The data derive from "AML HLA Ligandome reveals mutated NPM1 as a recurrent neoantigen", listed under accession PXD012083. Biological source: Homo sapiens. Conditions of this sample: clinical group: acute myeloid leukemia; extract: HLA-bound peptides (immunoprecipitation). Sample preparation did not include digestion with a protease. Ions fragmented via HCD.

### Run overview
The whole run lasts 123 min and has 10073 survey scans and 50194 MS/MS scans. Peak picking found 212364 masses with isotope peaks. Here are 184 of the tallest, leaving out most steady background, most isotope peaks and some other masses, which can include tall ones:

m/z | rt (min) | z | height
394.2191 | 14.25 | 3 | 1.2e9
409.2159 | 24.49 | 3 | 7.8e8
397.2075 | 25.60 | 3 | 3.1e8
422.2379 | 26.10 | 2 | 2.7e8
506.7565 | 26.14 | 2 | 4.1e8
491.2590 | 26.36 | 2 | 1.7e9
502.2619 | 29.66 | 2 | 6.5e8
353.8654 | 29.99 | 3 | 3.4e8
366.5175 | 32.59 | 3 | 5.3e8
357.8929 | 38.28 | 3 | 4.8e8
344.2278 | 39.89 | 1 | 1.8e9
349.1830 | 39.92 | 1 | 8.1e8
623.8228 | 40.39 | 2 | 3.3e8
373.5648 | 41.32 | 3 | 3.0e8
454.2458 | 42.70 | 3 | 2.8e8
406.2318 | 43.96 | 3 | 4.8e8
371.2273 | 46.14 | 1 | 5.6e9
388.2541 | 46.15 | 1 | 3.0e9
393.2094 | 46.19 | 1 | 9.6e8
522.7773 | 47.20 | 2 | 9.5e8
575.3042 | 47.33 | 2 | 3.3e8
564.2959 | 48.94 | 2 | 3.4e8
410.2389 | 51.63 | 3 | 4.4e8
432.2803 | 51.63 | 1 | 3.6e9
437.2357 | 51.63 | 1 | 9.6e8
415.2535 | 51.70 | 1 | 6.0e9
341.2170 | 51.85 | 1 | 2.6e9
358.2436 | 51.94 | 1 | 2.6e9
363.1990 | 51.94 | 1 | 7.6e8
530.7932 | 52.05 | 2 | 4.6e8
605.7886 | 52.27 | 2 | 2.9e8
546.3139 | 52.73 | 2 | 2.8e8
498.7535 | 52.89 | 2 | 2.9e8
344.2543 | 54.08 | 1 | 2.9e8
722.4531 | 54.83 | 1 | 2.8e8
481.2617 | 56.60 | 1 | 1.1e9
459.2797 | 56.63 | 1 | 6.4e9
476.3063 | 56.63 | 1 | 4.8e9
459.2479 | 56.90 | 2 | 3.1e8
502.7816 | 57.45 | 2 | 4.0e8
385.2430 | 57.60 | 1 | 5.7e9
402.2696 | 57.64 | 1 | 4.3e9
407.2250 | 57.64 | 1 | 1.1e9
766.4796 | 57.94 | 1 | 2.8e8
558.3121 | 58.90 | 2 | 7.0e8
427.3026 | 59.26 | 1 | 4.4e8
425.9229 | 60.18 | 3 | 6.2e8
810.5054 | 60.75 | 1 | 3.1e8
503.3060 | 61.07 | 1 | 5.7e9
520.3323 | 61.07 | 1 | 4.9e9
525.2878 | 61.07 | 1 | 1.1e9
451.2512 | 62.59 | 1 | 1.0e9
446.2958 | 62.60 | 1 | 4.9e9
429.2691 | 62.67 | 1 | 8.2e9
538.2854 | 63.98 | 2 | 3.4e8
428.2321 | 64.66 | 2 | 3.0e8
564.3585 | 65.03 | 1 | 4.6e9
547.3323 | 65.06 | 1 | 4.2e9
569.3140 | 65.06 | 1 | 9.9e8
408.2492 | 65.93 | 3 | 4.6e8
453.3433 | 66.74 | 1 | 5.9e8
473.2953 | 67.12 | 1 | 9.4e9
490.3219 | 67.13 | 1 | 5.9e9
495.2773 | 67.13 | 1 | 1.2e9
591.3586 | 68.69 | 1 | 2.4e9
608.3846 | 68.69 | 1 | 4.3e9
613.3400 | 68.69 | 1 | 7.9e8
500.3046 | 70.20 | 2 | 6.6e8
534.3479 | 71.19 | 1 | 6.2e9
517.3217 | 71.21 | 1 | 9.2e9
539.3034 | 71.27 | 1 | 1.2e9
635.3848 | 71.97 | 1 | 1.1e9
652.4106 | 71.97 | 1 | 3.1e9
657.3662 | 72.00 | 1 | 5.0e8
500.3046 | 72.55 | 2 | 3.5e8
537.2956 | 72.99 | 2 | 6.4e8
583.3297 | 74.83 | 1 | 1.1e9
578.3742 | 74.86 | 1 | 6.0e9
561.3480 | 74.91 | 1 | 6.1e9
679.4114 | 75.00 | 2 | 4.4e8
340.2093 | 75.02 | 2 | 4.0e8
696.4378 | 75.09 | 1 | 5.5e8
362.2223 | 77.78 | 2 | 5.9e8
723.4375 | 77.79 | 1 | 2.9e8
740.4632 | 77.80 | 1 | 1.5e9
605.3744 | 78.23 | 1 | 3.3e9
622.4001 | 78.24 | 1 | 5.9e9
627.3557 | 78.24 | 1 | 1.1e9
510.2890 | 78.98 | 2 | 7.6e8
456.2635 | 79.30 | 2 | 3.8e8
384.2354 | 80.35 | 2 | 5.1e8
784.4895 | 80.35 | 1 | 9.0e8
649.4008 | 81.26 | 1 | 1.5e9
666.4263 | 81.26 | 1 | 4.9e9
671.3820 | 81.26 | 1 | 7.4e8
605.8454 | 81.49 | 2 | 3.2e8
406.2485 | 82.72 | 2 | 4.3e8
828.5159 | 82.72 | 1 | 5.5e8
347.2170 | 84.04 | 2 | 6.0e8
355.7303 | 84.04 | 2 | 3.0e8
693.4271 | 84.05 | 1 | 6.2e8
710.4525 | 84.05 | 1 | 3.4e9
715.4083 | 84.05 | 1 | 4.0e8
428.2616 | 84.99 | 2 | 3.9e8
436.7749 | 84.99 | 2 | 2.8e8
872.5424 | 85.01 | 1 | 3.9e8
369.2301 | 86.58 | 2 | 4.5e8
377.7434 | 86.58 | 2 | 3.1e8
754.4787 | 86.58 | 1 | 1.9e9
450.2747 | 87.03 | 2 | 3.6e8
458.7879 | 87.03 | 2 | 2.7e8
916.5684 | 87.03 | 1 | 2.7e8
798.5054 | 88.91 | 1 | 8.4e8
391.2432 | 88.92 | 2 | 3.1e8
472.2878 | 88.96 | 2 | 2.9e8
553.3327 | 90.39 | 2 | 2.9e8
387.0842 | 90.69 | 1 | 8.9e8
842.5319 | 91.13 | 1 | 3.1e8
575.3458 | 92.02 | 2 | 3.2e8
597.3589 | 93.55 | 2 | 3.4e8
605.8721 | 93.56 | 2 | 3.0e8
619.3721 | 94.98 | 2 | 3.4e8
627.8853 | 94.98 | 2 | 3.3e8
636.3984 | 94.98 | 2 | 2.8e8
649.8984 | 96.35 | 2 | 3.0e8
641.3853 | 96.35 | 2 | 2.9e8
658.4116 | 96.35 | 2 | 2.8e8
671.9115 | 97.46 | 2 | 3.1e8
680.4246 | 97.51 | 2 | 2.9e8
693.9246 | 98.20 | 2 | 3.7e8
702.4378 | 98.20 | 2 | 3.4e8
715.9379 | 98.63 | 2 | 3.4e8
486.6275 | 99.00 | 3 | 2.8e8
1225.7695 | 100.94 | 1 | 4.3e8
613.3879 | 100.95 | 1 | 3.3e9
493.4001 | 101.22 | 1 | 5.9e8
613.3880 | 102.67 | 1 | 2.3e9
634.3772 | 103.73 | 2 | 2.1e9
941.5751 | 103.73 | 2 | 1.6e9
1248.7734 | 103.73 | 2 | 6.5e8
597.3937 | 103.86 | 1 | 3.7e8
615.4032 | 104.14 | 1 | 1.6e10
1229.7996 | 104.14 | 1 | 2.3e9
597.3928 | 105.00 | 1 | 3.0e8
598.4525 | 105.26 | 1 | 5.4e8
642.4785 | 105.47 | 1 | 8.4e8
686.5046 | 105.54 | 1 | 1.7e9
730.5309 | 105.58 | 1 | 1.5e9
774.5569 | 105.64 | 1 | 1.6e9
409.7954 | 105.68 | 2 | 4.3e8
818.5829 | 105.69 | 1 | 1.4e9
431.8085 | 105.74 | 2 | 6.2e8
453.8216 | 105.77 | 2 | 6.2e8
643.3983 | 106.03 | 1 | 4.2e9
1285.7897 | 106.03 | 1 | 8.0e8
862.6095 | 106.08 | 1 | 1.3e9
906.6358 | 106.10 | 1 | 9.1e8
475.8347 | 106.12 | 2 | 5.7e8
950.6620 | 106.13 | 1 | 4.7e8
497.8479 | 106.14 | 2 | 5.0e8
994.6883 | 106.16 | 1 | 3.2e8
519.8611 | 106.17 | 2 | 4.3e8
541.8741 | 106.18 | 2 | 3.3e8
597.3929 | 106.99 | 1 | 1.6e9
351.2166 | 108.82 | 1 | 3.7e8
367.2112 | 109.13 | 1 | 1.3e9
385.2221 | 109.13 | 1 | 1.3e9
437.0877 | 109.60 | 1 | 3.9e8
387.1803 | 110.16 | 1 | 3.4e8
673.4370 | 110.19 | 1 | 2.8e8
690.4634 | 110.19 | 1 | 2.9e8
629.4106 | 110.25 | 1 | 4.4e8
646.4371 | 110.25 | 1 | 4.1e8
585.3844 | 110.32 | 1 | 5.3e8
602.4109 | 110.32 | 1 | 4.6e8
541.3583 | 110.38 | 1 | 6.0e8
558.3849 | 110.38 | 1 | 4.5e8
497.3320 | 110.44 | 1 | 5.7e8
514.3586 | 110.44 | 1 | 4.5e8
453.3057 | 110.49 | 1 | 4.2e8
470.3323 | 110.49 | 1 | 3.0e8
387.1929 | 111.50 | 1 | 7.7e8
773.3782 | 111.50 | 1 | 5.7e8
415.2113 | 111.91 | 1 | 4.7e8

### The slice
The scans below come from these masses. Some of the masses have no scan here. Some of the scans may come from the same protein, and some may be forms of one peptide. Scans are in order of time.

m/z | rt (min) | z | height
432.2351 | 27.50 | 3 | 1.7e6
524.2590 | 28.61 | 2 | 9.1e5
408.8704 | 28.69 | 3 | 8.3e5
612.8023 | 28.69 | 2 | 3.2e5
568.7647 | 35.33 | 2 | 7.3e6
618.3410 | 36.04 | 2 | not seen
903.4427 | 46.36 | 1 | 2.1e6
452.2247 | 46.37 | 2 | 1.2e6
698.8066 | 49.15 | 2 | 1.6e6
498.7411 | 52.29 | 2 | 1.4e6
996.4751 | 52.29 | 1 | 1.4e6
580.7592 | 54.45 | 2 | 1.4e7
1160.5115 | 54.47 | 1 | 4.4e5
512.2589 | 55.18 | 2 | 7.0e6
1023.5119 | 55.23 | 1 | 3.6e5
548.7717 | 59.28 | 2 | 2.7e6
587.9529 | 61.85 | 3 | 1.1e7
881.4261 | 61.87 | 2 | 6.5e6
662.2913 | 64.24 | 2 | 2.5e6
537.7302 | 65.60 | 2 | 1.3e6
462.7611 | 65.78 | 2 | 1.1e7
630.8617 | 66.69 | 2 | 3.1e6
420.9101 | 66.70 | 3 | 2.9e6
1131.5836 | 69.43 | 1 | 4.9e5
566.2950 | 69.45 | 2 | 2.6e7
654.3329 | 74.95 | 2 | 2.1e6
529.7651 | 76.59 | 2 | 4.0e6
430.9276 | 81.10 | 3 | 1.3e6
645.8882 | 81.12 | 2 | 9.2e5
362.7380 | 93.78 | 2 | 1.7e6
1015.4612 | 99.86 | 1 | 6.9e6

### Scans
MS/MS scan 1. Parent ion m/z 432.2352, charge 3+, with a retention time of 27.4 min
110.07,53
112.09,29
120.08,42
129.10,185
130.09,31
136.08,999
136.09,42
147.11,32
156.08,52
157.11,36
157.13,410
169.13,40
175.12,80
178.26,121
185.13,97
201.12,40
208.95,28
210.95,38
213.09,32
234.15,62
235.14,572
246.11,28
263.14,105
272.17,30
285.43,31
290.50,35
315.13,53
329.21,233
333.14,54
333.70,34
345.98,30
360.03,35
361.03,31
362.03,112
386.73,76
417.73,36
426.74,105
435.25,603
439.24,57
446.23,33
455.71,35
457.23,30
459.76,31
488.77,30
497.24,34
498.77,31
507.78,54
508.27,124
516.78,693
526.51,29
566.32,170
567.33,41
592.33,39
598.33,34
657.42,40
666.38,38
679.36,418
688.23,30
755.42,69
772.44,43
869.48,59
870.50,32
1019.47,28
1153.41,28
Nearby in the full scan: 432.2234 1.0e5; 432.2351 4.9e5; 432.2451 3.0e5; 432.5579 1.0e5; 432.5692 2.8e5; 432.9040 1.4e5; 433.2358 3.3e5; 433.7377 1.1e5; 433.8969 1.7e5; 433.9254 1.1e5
Assignments: y1 +R 175.12 | y2 +P 272.17 | y5 +KTR 657.42 | y5(2+) 329.21 | y6 +D 772.44 | y6(2+) 386.73 | y7(2+) +P 435.25 | y8(2+) +Y 516.78 | y9(2+) +V 566.32 | b2 +YV 263.14 | y1-H2O 157.11 | y6-NH3 755.42 | y7-NH3(2+) 426.74 | y8-H2O(2+) 507.78 | y8-NH3(2+) 508.27 | a2 235.14 | internal PD 213.09 | internal PDKTR 598.33 | immonium R-NH3 112.09 | immonium Y 136.08
Leading candidate: YVYPDKTRPR - confident

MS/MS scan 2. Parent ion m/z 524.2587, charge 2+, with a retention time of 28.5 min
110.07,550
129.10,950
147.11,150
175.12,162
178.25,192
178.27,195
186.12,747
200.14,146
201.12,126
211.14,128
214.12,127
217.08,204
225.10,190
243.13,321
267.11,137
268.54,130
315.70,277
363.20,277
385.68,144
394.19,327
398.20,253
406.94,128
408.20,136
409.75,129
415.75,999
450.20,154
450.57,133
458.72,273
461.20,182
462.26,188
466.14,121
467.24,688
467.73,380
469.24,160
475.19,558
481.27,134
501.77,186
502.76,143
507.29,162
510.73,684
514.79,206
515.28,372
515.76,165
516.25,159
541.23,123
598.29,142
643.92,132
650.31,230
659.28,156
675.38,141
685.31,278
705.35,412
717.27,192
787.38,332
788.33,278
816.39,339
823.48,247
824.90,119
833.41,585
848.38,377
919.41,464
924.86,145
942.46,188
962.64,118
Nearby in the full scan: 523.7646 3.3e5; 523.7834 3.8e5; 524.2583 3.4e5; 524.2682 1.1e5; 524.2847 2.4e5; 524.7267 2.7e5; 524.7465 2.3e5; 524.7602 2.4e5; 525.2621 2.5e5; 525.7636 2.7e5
Assignments: y3 +HEI 398.20 | y4 +A 469.24 | y5 +E 598.29 | y6 +S 685.31 | y7 +Y 848.38 | y8 +A 919.41 | b2 +KA 200.14 | b3 +Y 363.20 | b6 +SEA 650.31 | b7 +H 787.38 | b7(2+) 394.19 | b8(2+) +E 458.72 | y2-H2O 243.13 | b7-NH3(2+) 385.68 | b8-NH3(2+) 450.20 | immonium H 110.07
Leading candidate: KAYSEAHEI - confident

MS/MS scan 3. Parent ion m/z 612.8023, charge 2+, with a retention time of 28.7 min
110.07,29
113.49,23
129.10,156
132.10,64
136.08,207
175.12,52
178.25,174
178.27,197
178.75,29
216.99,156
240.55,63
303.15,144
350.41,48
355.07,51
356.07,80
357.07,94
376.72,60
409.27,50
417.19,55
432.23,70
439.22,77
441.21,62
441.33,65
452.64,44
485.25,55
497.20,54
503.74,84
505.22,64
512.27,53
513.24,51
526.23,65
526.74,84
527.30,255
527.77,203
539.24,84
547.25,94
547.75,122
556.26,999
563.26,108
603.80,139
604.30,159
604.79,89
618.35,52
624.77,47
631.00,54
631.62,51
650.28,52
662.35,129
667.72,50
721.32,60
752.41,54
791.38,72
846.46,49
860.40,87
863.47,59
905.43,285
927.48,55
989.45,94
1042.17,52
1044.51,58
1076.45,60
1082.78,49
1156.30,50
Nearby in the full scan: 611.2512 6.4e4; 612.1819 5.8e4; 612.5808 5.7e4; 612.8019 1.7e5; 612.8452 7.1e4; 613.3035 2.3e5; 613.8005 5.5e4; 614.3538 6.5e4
Assignments: y1 +L 132.10 | y6 662.35 | y7 +E 791.38 | y8 +N 905.43 | b4 563.26 | b5 +S 650.28 | b6 +A 721.32 | b7(2+) +R 439.22 | b8(2+) +E 503.74 | b9(2+) +S 547.25 | y9-NH3 1044.51 | b2-NH3 303.15 | b3-NH3 417.19 | b7-NH3 860.40 | b8-NH3 989.45 | prec-H2O(2+) 603.80 | prec-NH3(2+) 604.30 | immonium Y 136.08
Leading candidate: YRNESARESL - confident

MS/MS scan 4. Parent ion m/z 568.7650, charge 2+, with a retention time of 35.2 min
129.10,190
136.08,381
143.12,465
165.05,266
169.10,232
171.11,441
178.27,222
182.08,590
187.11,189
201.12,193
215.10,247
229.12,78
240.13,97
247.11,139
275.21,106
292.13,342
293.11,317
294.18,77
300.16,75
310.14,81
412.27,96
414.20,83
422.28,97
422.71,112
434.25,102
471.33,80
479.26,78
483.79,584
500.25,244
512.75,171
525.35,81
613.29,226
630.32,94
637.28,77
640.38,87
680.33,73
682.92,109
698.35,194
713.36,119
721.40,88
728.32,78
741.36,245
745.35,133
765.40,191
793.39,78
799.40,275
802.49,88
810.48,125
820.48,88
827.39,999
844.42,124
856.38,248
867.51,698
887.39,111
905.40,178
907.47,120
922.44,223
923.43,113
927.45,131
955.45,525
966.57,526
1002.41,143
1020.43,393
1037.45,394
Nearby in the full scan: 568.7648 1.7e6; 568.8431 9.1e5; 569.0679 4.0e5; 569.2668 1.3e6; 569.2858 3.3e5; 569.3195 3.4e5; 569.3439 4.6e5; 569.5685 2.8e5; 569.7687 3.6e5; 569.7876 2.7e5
Assignments: y1 +Y 182.08 | y2 +Q 310.14 | y5 +PTE 637.28 | y6 +R 793.39 | y7 +E 922.44 | y8 +D 1037.45 | b2 +VD 215.10 | b4 +ER 500.25 | b6 +PT 698.35 | b7 +E 827.39 | b7(2+) 414.20 | b8 +Q 955.45 | y2-H2O 292.13 | y2-NH3 293.11 | y7-NH3 905.40 | y8-NH3 1020.43 | b6-H2O 680.33 | a2 187.11 | a7 799.40 | a8 927.45 | immonium Y 136.08
Leading candidate: VDERPTEQY - confident

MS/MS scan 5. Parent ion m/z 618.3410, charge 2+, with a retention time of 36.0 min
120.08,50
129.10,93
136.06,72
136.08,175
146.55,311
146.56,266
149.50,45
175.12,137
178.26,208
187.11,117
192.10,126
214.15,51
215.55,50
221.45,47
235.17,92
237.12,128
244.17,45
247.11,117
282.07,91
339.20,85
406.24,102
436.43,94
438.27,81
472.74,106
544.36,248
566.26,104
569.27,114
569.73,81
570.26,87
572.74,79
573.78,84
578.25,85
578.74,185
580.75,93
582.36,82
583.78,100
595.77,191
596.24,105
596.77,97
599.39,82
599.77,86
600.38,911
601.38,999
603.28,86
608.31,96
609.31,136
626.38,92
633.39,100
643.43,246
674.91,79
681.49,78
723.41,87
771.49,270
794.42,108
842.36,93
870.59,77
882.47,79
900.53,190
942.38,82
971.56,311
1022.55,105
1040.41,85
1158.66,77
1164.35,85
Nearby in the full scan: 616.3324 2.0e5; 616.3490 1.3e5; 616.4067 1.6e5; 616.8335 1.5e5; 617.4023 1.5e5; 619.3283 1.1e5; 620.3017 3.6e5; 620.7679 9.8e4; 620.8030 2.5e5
Assignments: y1 +R 175.12 | y5 544.36 | y6 +V 643.43 | y7 +Q 771.49 | y8 +E 900.53 | y9 +A 971.56 | b2-H2O 247.11 | a2 237.12 | immonium Y 136.08
Leading candidate: YTAEQVAAVKR - confident

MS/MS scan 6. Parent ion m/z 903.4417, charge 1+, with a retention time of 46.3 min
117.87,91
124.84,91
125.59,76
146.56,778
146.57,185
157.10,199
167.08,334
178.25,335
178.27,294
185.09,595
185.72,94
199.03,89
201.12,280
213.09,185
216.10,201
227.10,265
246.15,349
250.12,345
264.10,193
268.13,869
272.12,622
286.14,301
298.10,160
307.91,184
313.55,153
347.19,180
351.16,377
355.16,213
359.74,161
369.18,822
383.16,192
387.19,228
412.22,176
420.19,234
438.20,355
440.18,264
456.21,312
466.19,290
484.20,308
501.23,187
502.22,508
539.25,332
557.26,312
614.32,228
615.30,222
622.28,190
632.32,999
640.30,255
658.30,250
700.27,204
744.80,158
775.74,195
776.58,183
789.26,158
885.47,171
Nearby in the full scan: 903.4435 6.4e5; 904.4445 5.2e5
Assignments: y2 +NL 246.15 | y3 +T 347.19 | y6 +PST 632.32 | b2 +VG 157.10 | b3 +D 272.12 | b4 +P 369.18 | b5 +S 456.21 | b6 +T 557.26 | b7 +T 658.30 | y6-H2O 614.32 | y6-NH3 615.30 | b4-H2O 351.16 | b5-H2O 438.20 | b6-H2O 539.25 | b7-H2O 640.30 | internal PST-H2O 268.13 | internal PST 286.14 | internal PSTT 387.19 | internal PSTTN 501.23
Leading candidate: VGDPSTTNL - confident

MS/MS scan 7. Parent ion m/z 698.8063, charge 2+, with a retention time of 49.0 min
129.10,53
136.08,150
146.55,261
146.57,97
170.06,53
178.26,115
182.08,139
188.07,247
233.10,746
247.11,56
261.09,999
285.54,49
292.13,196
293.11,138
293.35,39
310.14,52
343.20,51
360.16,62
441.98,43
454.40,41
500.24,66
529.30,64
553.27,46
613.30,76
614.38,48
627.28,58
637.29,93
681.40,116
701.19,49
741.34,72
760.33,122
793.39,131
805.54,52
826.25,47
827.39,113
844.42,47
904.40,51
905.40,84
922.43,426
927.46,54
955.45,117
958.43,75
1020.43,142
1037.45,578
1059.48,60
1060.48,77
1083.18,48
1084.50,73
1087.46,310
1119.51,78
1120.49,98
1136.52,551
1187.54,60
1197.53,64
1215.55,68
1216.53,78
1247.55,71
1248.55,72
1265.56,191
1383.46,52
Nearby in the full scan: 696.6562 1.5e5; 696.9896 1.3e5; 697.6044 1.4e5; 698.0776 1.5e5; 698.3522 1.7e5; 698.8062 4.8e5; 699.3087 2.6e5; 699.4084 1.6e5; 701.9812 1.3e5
Against scan 4, the neutral mass is about 260.08 Da heavier. The peaks in common include that scan's y1, y2, y5, y6, y7 and y8. Moved by the same mass: that scan's b4 to 760.33 (b6 here), b6 to 958.43 (b8 here), b7 to 1087.46 (b9 here), b8 to 1215.55 (b10 here).
Assignments: y1 +Y 182.08 | y2 +Q 310.14 | y5 +PTE 637.29 | y6 +R 793.39 | y7 +E 922.43 | y8 +D 1037.45 | y9 +V 1136.52 | y10 +E 1265.56 | b2 +ME 261.09 | b3 +V 360.16 | b6 +DER 760.33 | b8 +PT 958.43 | b9 +E 1087.46 | b10 +Q 1215.55 | y2-H2O 292.13 | y2-NH3 293.11 | y7-NH3 905.40 | y8-NH3 1020.43 | y9-NH3 1119.51 | y10-H2O 1247.55 | y10-NH3 1248.55 | b10-H2O 1197.53 | a2 233.10 | a9 1059.48 | a10 1187.54 | immonium Y 136.08 | a9 iso1 1060.48
Leading candidate: MEVDERPTEQY - confident

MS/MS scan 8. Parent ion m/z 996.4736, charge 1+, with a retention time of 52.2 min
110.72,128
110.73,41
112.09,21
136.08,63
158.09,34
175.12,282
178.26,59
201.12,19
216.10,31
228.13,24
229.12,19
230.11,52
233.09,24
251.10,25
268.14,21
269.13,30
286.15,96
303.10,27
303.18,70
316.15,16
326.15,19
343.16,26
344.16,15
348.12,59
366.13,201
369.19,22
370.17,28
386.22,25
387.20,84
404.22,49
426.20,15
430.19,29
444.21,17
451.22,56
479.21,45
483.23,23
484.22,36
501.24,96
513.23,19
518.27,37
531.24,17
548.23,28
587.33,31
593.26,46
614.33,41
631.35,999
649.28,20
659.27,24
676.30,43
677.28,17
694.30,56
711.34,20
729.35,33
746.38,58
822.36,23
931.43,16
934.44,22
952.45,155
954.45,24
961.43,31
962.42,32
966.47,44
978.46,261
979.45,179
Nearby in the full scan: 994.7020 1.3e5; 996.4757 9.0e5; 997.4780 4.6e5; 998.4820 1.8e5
Assignments: y1 +R 175.12 | y2 +Q 303.18 | y3 +T 404.22 | y4 +N 518.27 | y5 +L 631.35 | y6 +D 746.38 | b2 +YS 251.10 | b3 +D 366.13 | b4 +L 479.21 | b5 +N 593.26 | b6 +T 694.30 | b7 +Q 822.36 | y3-H2O 386.22 | y4-NH3 501.24 | y5-NH3 614.33 | y6-NH3 729.35 | b6-H2O 676.30 | b6-NH3 677.28 | a4 451.22 | prec-H2O 978.46 | prec-NH3 979.45 | internal DL-CO 201.12 | internal NT 216.10 | internal LN 228.13 | internal DL 229.12 | internal TQ 230.11 | internal SDL 316.15 | internal NTQ-H2O 326.15 | internal DLN 343.16 | internal NTQ 344.16 | internal SDLN 430.19 | internal DLNT 444.21 | immonium R-NH3 112.09 | immonium Y 136.08
Leading candidate: YSDLNTQR - confident

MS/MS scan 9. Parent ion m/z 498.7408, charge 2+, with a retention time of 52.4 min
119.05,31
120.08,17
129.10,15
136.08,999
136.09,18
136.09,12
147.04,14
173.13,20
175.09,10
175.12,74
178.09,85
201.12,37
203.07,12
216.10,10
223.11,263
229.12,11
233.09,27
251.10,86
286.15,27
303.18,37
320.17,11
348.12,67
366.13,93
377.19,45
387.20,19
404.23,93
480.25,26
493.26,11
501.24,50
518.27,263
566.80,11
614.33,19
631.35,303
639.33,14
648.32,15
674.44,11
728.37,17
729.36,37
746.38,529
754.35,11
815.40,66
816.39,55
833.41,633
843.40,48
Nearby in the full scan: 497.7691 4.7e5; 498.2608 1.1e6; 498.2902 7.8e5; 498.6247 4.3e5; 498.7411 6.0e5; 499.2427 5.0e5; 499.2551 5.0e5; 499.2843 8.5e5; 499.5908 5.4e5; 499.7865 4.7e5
The same neutral mass as scan 8, in a different charge state and at about the same time. Recurring here: that scan's b2, b3, y1, y2, y3, y4, y5 and y6.
Assignments: y1 +R 175.12 | y2 +Q 303.18 | y3 +T 404.23 | y4 +N 518.27 | y5 +L 631.35 | y6 +D 746.38 | y7 +S 833.41 | b2 +YS 251.10 | b3 +D 366.13 | y2-NH3 286.15 | y3-NH3 387.20 | y4-NH3 501.24 | y5-NH3 614.33 | y6-H2O 728.37 | y6-NH3 729.36 | y7-H2O 815.40 | b2-H2O 233.09 | b3-H2O 348.12 | a2 223.11 | internal DL-CO 201.12 | internal SD 203.07 | internal NT 216.10 | internal DL 229.12 | immonium Y 136.08
Leading candidate: YSDLNTQR - confident

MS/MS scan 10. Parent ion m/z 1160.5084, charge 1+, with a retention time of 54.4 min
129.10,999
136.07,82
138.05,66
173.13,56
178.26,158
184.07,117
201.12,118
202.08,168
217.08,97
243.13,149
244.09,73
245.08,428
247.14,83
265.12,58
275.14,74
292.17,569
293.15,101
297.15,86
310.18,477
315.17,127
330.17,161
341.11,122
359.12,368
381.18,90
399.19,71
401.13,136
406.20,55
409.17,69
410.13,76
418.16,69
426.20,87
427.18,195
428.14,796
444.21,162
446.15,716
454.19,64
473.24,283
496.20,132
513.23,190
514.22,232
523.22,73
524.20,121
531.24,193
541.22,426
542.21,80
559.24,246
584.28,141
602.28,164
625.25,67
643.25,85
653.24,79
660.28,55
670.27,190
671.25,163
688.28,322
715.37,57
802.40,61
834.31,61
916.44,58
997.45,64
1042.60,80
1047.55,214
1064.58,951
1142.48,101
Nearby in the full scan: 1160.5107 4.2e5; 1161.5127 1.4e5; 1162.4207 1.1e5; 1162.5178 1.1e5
Assignments: y2 +KY 310.18 | y3 +Y 473.24 | y4 +E 602.28 | y5 +L 715.37 | y6 +S 802.40 | y7 +N 916.44 | b2 +DE 245.08 | b3 +N 359.12 | b4 +S 446.15 | b5 +L 559.24 | b6 +E 688.28 | y2-H2O 292.17 | y4-H2O 584.28 | b4-H2O 428.14 | b5-H2O 541.22 | b5-NH3 542.21 | b6-H2O 670.27 | b6-NH3 671.25 | b7-NH3 834.31 | a2 217.08 | a4 418.16 | a5 531.24 | a6 660.28 | internal SL-CO 173.13 | internal NS-H2O 184.07 | internal SL 201.12 | internal NS 202.08 | internal LE 243.13 | internal EN 244.09 | internal NSL-H2O 297.15 | internal NSL 315.17 | internal SLE 330.17 | internal LEY 406.20 | immonium Y 136.07
Leading candidate: DENSLEYKY - confident

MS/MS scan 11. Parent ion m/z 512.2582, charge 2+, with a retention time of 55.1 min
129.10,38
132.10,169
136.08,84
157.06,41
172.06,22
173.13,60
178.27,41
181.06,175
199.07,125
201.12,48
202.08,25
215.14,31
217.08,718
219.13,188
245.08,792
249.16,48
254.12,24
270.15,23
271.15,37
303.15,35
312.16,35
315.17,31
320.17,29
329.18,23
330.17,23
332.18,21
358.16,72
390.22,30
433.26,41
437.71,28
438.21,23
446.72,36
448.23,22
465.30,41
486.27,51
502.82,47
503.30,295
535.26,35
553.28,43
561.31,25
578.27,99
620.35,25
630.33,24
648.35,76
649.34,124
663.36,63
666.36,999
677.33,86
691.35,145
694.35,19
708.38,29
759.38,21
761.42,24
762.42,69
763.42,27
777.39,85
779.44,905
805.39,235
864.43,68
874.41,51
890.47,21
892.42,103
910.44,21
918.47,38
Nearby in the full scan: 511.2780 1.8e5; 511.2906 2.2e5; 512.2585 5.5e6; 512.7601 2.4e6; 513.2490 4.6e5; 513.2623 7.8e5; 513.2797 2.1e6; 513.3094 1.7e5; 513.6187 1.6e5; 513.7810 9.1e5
Assignments: y1 +L 132.10 | y2 +S 219.13 | y4 +RQ 503.30 | y5 +Y 666.36 | y6 +L 779.44 | y6(2+) 390.22 | b2 +DE 245.08 | b3 +L 358.16 | b5 +YR 677.33 | b6 +Q 805.39 | b7 +S 892.42 | b7(2+) 446.72 | y2-H2O 201.12 | y3-H2O 329.18 | y4-NH3 486.27 | y5-H2O 648.35 | y5-NH3 649.34 | y6-H2O 761.42 | y6-NH3 762.42 | y7-H2O 890.47 | b7-H2O 874.41 | a2 217.08 | a3 330.17 | a6 777.39 | internal YR 320.17 | internal LYR 433.26 | internal YRQ 448.23 | internal YRQS 535.26 | immonium Y 136.08
Leading candidate: DELYRQSL - confident

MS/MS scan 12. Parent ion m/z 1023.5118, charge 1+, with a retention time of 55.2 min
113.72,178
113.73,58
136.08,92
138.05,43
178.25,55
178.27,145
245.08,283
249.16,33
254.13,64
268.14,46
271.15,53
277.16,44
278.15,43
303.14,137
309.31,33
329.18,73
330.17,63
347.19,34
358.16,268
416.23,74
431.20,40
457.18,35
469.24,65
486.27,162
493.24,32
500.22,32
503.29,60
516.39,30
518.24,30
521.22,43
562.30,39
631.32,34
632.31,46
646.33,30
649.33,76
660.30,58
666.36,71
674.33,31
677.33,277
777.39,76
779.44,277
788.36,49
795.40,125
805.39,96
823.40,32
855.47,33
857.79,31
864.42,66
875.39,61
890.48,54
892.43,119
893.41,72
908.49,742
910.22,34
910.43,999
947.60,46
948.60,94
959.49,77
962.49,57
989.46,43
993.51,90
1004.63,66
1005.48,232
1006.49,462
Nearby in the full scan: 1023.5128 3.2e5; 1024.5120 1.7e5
The same neutral mass as scan 11, at another charge and at about the same time. The peaks in common include that scan's b2, b3, b5, b6, b7, y4, y5 and y6.
Assignments: y3 +QSL 347.19 | y4 +R 503.29 | y5 +Y 666.36 | y6 +L 779.44 | y7 +E 908.49 | b2 +DE 245.08 | b3 +L 358.16 | b4 +Y 521.22 | b5 +R 677.33 | b6 +Q 805.39 | b7 +S 892.43 | y3-H2O 329.18 | y4-NH3 486.27 | y5-NH3 649.33 | y7-H2O 890.48 | b5-NH3 660.30 | b6-NH3 788.36 | b7-NH3 875.39 | a3 330.17 | a6 777.39 | a7 864.42 | prec-NH3 1006.49 | internal LY-CO 249.16 | internal LY 277.16 | internal ELYR 562.30 | immonium Y 136.08
Leading candidate: DELYRQSL - confident

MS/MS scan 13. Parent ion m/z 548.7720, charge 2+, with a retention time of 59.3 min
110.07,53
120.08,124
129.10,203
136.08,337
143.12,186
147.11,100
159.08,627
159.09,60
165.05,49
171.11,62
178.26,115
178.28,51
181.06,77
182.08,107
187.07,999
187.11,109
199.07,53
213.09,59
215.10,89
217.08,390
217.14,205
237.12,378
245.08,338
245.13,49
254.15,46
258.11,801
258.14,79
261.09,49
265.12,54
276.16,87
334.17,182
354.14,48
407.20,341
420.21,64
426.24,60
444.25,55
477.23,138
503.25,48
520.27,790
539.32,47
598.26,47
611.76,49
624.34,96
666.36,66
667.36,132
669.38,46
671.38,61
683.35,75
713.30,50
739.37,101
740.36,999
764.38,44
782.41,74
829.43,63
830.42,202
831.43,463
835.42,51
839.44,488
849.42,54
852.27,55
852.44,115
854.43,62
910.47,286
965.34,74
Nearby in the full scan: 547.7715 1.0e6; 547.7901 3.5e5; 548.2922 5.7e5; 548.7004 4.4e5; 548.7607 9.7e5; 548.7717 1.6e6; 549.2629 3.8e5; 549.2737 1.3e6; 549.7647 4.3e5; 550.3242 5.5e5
Assignments: y1 +K 147.11 | y2 +E 276.16 | y3 +M 407.20 | y5 +YI 683.35 | y6 +G 740.36 | y7 +V 839.44 | y8 +A 910.47 | b2 +DA 187.07 | b3 +A 258.11 | y1-H2O 129.10 | y2-H2O 258.14 | y4-NH3 503.25 | a2 159.08 | internal AV-CO 143.12 | internal AV 171.11 | internal IM-CO 217.14 | internal IM 245.13 | internal ME 261.09 | immonium Y 136.08
Leading candidate: DAAVGYIMEK - confident

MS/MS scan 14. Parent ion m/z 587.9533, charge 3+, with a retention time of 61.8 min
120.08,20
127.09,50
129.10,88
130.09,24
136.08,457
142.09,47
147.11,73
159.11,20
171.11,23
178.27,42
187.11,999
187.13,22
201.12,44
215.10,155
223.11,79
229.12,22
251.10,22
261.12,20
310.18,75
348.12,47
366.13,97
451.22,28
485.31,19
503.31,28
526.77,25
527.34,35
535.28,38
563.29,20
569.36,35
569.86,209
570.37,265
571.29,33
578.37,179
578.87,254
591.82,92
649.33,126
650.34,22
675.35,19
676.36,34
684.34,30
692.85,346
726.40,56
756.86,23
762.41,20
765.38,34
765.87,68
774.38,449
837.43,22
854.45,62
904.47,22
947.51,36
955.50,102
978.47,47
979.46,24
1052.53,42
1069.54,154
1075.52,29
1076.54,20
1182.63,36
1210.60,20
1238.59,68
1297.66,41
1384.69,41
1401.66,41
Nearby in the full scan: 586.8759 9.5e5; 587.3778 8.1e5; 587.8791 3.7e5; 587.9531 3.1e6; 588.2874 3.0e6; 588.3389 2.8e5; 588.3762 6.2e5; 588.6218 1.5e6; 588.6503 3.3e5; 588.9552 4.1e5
Assignments: y1 +K 147.11 | y2 +Y 310.18 | y5 +RPY 726.40 | y6 +Q 854.45 | y7 +T 955.50 | y8 +N 1069.54 | y8(2+) 535.28 | y9 +L 1182.63 | y9(2+) 591.82 | y10 +D 1297.66 | y10(2+) 649.33 | y11 +S 1384.69 | y11(2+) 692.85 | y12(2+) +Y 774.38 | b2 +DV 215.10 | y1-H2O 129.10 | y1-NH3 130.09 | y6-NH3 837.43 | y8-NH3 1052.53 | y8-NH3(2+) 526.77 | y11-NH3(2+) 684.34 | y12-H2O(2+) 765.38 | y12-NH3(2+) 765.87 | a2 187.11 | internal DL-CO 201.12 | internal YS-CO 223.11 | internal DL 229.12 | internal YS 251.10 | internal PY 261.12 | internal YSD-H2O 348.12 | internal YSD 366.13 | immonium Y 136.08
Leading candidate: DVYSDLNTQRPYYK - confident

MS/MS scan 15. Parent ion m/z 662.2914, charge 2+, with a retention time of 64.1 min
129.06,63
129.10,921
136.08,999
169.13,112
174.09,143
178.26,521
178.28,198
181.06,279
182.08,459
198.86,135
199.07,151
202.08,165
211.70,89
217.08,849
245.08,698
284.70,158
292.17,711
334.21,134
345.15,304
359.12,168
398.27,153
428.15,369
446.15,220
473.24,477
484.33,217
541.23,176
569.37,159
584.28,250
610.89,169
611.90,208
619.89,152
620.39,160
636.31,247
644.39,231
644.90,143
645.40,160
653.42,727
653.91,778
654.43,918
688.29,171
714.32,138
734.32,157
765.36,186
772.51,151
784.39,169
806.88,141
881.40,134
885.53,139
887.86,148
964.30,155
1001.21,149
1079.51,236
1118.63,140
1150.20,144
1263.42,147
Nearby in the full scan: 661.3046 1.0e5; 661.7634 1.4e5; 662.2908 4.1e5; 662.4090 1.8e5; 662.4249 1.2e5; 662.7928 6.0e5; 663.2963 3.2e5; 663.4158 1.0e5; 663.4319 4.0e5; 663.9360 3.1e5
Against scan 10, the neutral mass is about 163.07 Da heavier. Shared peaks include scan 10's b2, b3, b4 and b6. Moved by the same mass: scan 10's y2 to 473.24 (y3 here), y3 to 636.31 (y4 here), y4 to 765.36 (y5 here), y7 to 1079.51 (y8 here).
Assignments: y1 +Y 182.08 | y2 +Y 345.15 | y3 +K 473.24 | y4 +Y 636.31 | y5 +E 765.36 | y8 +NSL 1079.51 | b2 +DE 245.08 | b3 +N 359.12 | b4 +S 446.15 | b6 +LE 688.29 | b4-H2O 428.15 | b5-H2O 541.23 | a2 217.08 | internal EYKY 584.28 | immonium Y 136.08
Leading candidate: DENSLEYKYY - confident

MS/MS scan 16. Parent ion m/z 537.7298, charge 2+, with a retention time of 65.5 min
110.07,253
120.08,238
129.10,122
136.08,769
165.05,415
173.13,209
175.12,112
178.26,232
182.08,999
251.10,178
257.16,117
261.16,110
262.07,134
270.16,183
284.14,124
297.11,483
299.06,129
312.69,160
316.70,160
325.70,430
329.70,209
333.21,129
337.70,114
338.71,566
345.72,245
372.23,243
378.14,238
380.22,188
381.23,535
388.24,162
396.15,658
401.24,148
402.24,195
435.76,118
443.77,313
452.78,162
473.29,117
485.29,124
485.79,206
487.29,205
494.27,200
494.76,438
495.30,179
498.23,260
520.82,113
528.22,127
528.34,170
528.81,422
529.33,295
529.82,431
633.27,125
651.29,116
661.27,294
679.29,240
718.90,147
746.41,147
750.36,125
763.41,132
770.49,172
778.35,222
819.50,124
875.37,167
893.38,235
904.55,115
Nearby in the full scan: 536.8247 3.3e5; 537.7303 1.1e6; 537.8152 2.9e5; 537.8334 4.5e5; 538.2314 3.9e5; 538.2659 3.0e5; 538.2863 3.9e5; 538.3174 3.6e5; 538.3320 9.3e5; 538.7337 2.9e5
Assignments: y1 +Y 182.08 | y2 +D 297.11 | b3 +EEH 396.15 | b5 +PW 679.29 | b6 +V 778.35 | b7 +D 893.38 | b3-H2O 378.14 | b5-H2O 661.27 | b7-H2O 875.37 | a5 651.29 | a6 750.36 | internal PWVD 498.23 | immonium H 110.07 | immonium Y 136.08
Leading candidate: EEHPWVDY - probable

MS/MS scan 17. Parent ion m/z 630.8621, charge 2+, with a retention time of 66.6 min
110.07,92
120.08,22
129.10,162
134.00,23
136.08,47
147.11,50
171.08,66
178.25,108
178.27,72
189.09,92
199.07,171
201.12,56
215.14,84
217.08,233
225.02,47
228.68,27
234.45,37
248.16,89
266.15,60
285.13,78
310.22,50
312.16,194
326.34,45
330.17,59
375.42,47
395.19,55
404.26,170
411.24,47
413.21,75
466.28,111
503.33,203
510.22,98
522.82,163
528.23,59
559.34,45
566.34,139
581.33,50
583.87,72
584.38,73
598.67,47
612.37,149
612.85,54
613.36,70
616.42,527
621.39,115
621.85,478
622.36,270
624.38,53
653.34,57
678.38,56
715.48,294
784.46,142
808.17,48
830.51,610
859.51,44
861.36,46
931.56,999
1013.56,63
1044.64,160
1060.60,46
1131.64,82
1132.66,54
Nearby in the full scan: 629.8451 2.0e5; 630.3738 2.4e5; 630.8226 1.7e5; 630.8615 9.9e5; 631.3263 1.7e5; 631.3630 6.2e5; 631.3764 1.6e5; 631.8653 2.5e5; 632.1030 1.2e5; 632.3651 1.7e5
Assignments: y1 +K 147.11 | y2 +T 248.16 | y3 +R 404.26 | y4 +V 503.33 | y5 +L 616.42 | y6 +V 715.48 | y7 +D 830.51 | y8 +T 931.56 | y8(2+) 466.28 | y9 +I 1044.64 | y9(2+) 522.82 | y10(2+) +S 566.34 | b2 +ES 217.08 | b3 +I 330.17 | b9 1013.56 | y1-H2O 129.10 | b2-H2O 199.07 | b3-H2O 312.16 | b4-H2O 413.21 | b5-H2O 528.23 | a2 189.09 | prec-H2O(2+) 621.85 | internal SI 201.12 | internal IT 215.14
Leading candidate: ESITDVLVRTK - confident

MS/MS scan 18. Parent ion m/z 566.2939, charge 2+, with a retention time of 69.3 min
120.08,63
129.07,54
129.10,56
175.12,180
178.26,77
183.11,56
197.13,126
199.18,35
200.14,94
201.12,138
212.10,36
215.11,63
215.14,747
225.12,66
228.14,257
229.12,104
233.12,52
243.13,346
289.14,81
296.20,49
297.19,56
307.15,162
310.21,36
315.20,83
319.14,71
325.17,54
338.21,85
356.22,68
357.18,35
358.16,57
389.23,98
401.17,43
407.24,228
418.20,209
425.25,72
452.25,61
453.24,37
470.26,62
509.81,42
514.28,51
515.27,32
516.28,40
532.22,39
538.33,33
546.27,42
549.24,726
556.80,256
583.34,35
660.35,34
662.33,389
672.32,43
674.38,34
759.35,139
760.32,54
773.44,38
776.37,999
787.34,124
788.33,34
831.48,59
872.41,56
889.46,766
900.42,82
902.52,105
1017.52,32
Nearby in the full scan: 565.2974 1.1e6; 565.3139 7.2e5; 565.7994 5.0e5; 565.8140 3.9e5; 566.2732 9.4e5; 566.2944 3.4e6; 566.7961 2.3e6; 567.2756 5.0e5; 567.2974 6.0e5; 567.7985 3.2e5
Assignments: y1 +R 175.12 | y3 +QD 418.20 | y4 +M 549.24 | y5 +I 662.33 | y6 +N 776.37 | y7 +I 889.46 | b2 +EI 243.13 | b3 +I 356.22 | b4 +N 470.26 | b5 +I 583.34 | y3-NH3 401.17 | y4-NH3 532.22 | y6-NH3 759.35 | b2-H2O 225.12 | b3-H2O 338.21 | b4-H2O 452.25 | a2 215.14 | internal IN-CO 200.14 | internal IN 228.14
Leading candidate: EIINIMQDR - confident

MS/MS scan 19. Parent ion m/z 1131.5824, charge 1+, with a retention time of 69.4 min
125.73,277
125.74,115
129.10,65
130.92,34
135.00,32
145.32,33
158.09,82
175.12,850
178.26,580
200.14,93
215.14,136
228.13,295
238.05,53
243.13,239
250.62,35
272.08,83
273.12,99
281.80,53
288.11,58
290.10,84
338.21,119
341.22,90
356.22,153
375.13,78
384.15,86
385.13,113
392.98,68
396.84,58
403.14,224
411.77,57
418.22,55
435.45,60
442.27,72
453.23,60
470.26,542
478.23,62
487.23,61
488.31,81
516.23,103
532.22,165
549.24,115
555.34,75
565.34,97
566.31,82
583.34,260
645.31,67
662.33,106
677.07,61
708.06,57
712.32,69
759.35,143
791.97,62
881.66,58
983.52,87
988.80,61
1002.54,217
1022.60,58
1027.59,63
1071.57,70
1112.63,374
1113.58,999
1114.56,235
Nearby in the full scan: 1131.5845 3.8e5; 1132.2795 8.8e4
Same neutral mass as scan 18, at another charge and at about the same time. The peaks in common include that scan's b2, b3, b4, b5, y1, y4 and y5.
Assignments: y1 +R 175.12 | y4 +MQD 549.24 | y5 +I 662.33 | y8 +IIN 1002.54 | b2 +EI 243.13 | b3 +I 356.22 | b4 +N 470.26 | b5 +I 583.34 | y4-NH3 532.22 | y5-NH3 645.31 | y6-NH3 759.35 | b5-H2O 565.34 | b5-NH3 566.31 | a2 215.14 | a4 442.27 | a5 555.34 | prec-H2O 1113.58 | prec-NH3 1114.56 | internal IN-CO 200.14 | internal IN 228.13 | internal IIN 341.22 | internal MQD 375.13 | internal NIMQ 487.23
Leading candidate: EIINIMQDR - confident

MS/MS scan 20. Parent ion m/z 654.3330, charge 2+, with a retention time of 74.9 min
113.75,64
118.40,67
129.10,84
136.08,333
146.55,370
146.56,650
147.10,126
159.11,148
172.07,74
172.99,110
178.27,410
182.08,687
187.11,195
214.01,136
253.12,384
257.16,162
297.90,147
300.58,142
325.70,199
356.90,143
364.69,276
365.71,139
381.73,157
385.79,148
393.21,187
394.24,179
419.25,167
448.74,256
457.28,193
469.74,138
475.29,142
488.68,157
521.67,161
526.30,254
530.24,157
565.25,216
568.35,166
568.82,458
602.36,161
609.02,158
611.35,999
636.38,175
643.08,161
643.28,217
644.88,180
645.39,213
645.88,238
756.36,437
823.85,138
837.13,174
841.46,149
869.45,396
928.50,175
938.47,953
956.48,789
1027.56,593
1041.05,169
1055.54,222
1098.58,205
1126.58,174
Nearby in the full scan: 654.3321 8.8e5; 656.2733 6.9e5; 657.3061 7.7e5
Assignments: y1 +Y 182.08 | y2 +A 253.12 | b5 643.28 | b6 +L 756.36 | b7 +L 869.45 | b8 +S 956.48 | b9 +V 1055.54 | b10 +A 1126.58 | b8-H2O 938.47 | b8-H2O(2+) 469.74 | a9 1027.56 | a10 1098.58 | immonium Y 136.08
Leading candidate: NEERNLLSVAY - confident

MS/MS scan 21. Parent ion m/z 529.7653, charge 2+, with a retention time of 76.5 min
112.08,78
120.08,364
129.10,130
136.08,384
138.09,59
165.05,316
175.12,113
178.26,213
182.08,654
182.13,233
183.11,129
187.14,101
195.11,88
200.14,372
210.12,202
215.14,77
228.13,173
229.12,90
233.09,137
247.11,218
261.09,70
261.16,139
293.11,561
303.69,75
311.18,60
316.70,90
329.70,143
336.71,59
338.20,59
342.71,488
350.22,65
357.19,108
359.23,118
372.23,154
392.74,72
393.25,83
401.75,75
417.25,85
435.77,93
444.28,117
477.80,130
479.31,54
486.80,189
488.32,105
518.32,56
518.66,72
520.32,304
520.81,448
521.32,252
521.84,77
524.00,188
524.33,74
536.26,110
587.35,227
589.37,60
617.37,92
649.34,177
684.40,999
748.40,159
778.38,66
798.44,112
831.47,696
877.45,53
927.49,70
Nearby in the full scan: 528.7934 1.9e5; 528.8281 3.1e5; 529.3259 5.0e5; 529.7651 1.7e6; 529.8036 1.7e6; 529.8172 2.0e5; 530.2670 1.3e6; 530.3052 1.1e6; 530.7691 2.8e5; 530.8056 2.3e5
Assignments: y1 +Y 182.08 | y6 798.44 | y7 +E 927.49 | b2 +ME 261.09 | b4 +KF 536.26 | b5 +L 649.34 | b6 +V 748.40 | b7 +E 877.45 | y2-H2O 293.11 | a2 233.09 | internal KFLV 488.32 | immonium F 120.08 | immonium Y 136.08
Leading candidate: MEKFLVEY - confident

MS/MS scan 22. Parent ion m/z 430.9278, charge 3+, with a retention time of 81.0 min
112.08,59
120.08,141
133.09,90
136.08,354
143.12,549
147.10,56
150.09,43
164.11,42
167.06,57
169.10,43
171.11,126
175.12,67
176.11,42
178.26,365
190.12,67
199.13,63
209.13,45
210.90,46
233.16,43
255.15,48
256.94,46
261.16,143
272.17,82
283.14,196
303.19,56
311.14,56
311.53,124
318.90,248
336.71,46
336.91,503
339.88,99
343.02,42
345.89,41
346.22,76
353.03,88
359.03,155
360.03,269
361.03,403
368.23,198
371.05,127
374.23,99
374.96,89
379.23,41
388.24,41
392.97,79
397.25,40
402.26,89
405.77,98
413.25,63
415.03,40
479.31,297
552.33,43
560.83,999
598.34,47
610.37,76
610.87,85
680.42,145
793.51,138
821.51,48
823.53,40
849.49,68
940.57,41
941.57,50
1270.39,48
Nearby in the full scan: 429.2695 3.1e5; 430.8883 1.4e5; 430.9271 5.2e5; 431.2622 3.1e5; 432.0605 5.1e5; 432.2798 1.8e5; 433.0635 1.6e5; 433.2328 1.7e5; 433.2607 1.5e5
Assignments: y1 +R 175.12 | y2 +P 272.17 | y7(2+) 405.77 | y8(2+) +F 479.31 | y9(2+) +Y 560.83 | y10(2+) +V 610.37 | b2 +AV 171.11 | y2-NH3 255.15 | y6-NH3 680.42 | y7-NH3 793.51 | y8-NH3 940.57 | a2 143.12 | immonium F 120.08 | immonium Y 136.08 | y10(2+) iso1 610.87
Leading candidate: AVYFLGRLVPR - confident

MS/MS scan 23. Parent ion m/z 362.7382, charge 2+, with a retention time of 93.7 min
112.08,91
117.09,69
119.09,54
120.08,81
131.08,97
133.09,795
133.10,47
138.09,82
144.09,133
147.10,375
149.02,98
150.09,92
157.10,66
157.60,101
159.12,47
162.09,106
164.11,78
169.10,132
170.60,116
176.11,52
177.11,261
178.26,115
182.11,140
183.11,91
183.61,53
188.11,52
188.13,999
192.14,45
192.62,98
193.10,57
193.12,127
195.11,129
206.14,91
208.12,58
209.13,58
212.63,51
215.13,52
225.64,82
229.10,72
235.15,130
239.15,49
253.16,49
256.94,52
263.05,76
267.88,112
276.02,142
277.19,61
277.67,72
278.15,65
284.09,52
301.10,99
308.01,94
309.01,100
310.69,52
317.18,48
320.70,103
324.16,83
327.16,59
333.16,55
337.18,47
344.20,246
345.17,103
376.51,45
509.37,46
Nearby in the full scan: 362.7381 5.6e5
Assignments: no ion series assigned
Leading candidate: no peptide assigned

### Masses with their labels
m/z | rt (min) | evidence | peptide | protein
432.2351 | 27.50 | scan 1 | YVYPDKTRPR | HAT1
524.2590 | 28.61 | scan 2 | KAYSEAHEI | YWHAG
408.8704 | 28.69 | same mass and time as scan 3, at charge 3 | YRNESARESL | U2SURP
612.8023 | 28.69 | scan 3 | YRNESARESL | U2SURP
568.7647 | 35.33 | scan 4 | VDERPTEQY | PSMC3
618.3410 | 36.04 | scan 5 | YTAEQVAAVKR | DNAJB12
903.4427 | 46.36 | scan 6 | VGDPSTTNL | U2SURP
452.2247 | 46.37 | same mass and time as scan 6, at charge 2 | VGDPSTTNL | U2SURP
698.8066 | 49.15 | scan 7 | MEVDERPTEQY | PSMC3
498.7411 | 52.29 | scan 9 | YSDLNTQR | TYROBP
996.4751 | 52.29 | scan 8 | YSDLNTQR | TYROBP
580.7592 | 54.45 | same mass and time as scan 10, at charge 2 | DENSLEYKY | SUGP2
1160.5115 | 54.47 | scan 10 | DENSLEYKY | SUGP2
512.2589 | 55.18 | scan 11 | DELYRQSL | MCL1
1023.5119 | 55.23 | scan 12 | DELYRQSL | MCL1
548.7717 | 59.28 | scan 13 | DAAVGYIMEK | EIF2B1
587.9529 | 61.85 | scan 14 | DVYSDLNTQRPYYK | TYROBP
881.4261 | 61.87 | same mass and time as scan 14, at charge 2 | DVYSDLNTQRPYYK | TYROBP
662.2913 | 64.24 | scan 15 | DENSLEYKYY | SUGP2
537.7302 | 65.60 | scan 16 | EEHPWVDY | EIF2B1
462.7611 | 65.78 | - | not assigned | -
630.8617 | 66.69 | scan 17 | ESITDVLVRTK | MCL1
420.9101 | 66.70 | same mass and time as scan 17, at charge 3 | ESITDVLVRTK | MCL1
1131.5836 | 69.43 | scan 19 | EIINIMQDR | NDUFB10
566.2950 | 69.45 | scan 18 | EIINIMQDR | NDUFB10
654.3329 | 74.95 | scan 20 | NEERNLLSVAY | YWHAG (or a close relative)
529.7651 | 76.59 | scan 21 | MEKFLVEY | HAT1
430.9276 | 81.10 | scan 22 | AVYFLGRLVPR | TYROBP
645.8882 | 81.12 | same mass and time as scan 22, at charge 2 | AVYFLGRLVPR | TYROBP
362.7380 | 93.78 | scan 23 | not assigned | -
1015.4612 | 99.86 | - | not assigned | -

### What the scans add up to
- Scans 1 and 21: 2 peptides of Histone acetyltransferase type B catalytic subunit (HAT1, O14929). These scans cover residues 7-14 and 228-237 of its 419 residues.
- Scans 2 and 20: 2 peptides of 14-3-3 protein gamma (YWHAG, P61981). These scans cover residues 39-49 and 152-160 of its 247 residues. 1 of the peptides could also come from a close relative.
- Scans 3 and 6: 2 peptides of U2 snRNP-associated SURP motif-containing protein (U2SURP, O15042). These scans cover residues 55-64 and 268-276 of its 1029 residues.
- Scans 4 and 7: 2 peptides of 26S proteasome regulatory subunit 6A (PSMC3, P17980). These scans cover residues 175-185 of its 439 residues.
- Scans 8, 9, 14 and 22: 3 peptides of TYRO protein tyrosine kinase-binding protein (TYROBP, O43914). These scans cover residues 60-70 and 100-113 of its 113 residues.
- Scans 10 and 15: 2 peptides of SURP and G-patch domain-containing protein 2 (SUGP2, Q8IX01). These scans cover residues 621-630 of its 1082 residues.
- Scans 11, 12 and 17: 2 peptides of Induced myeloid leukemia cell differentiation protein Mcl-1 (MCL1, Q07820). These scans cover residues 172-179 and 292-302 of its 350 residues.
- Scans 13 and 16: 2 peptides of Translation initiation factor eIF2B subunit alpha (EIF2B1, Q14232). These scans cover residues 180-189 and 268-275 of its 305 residues.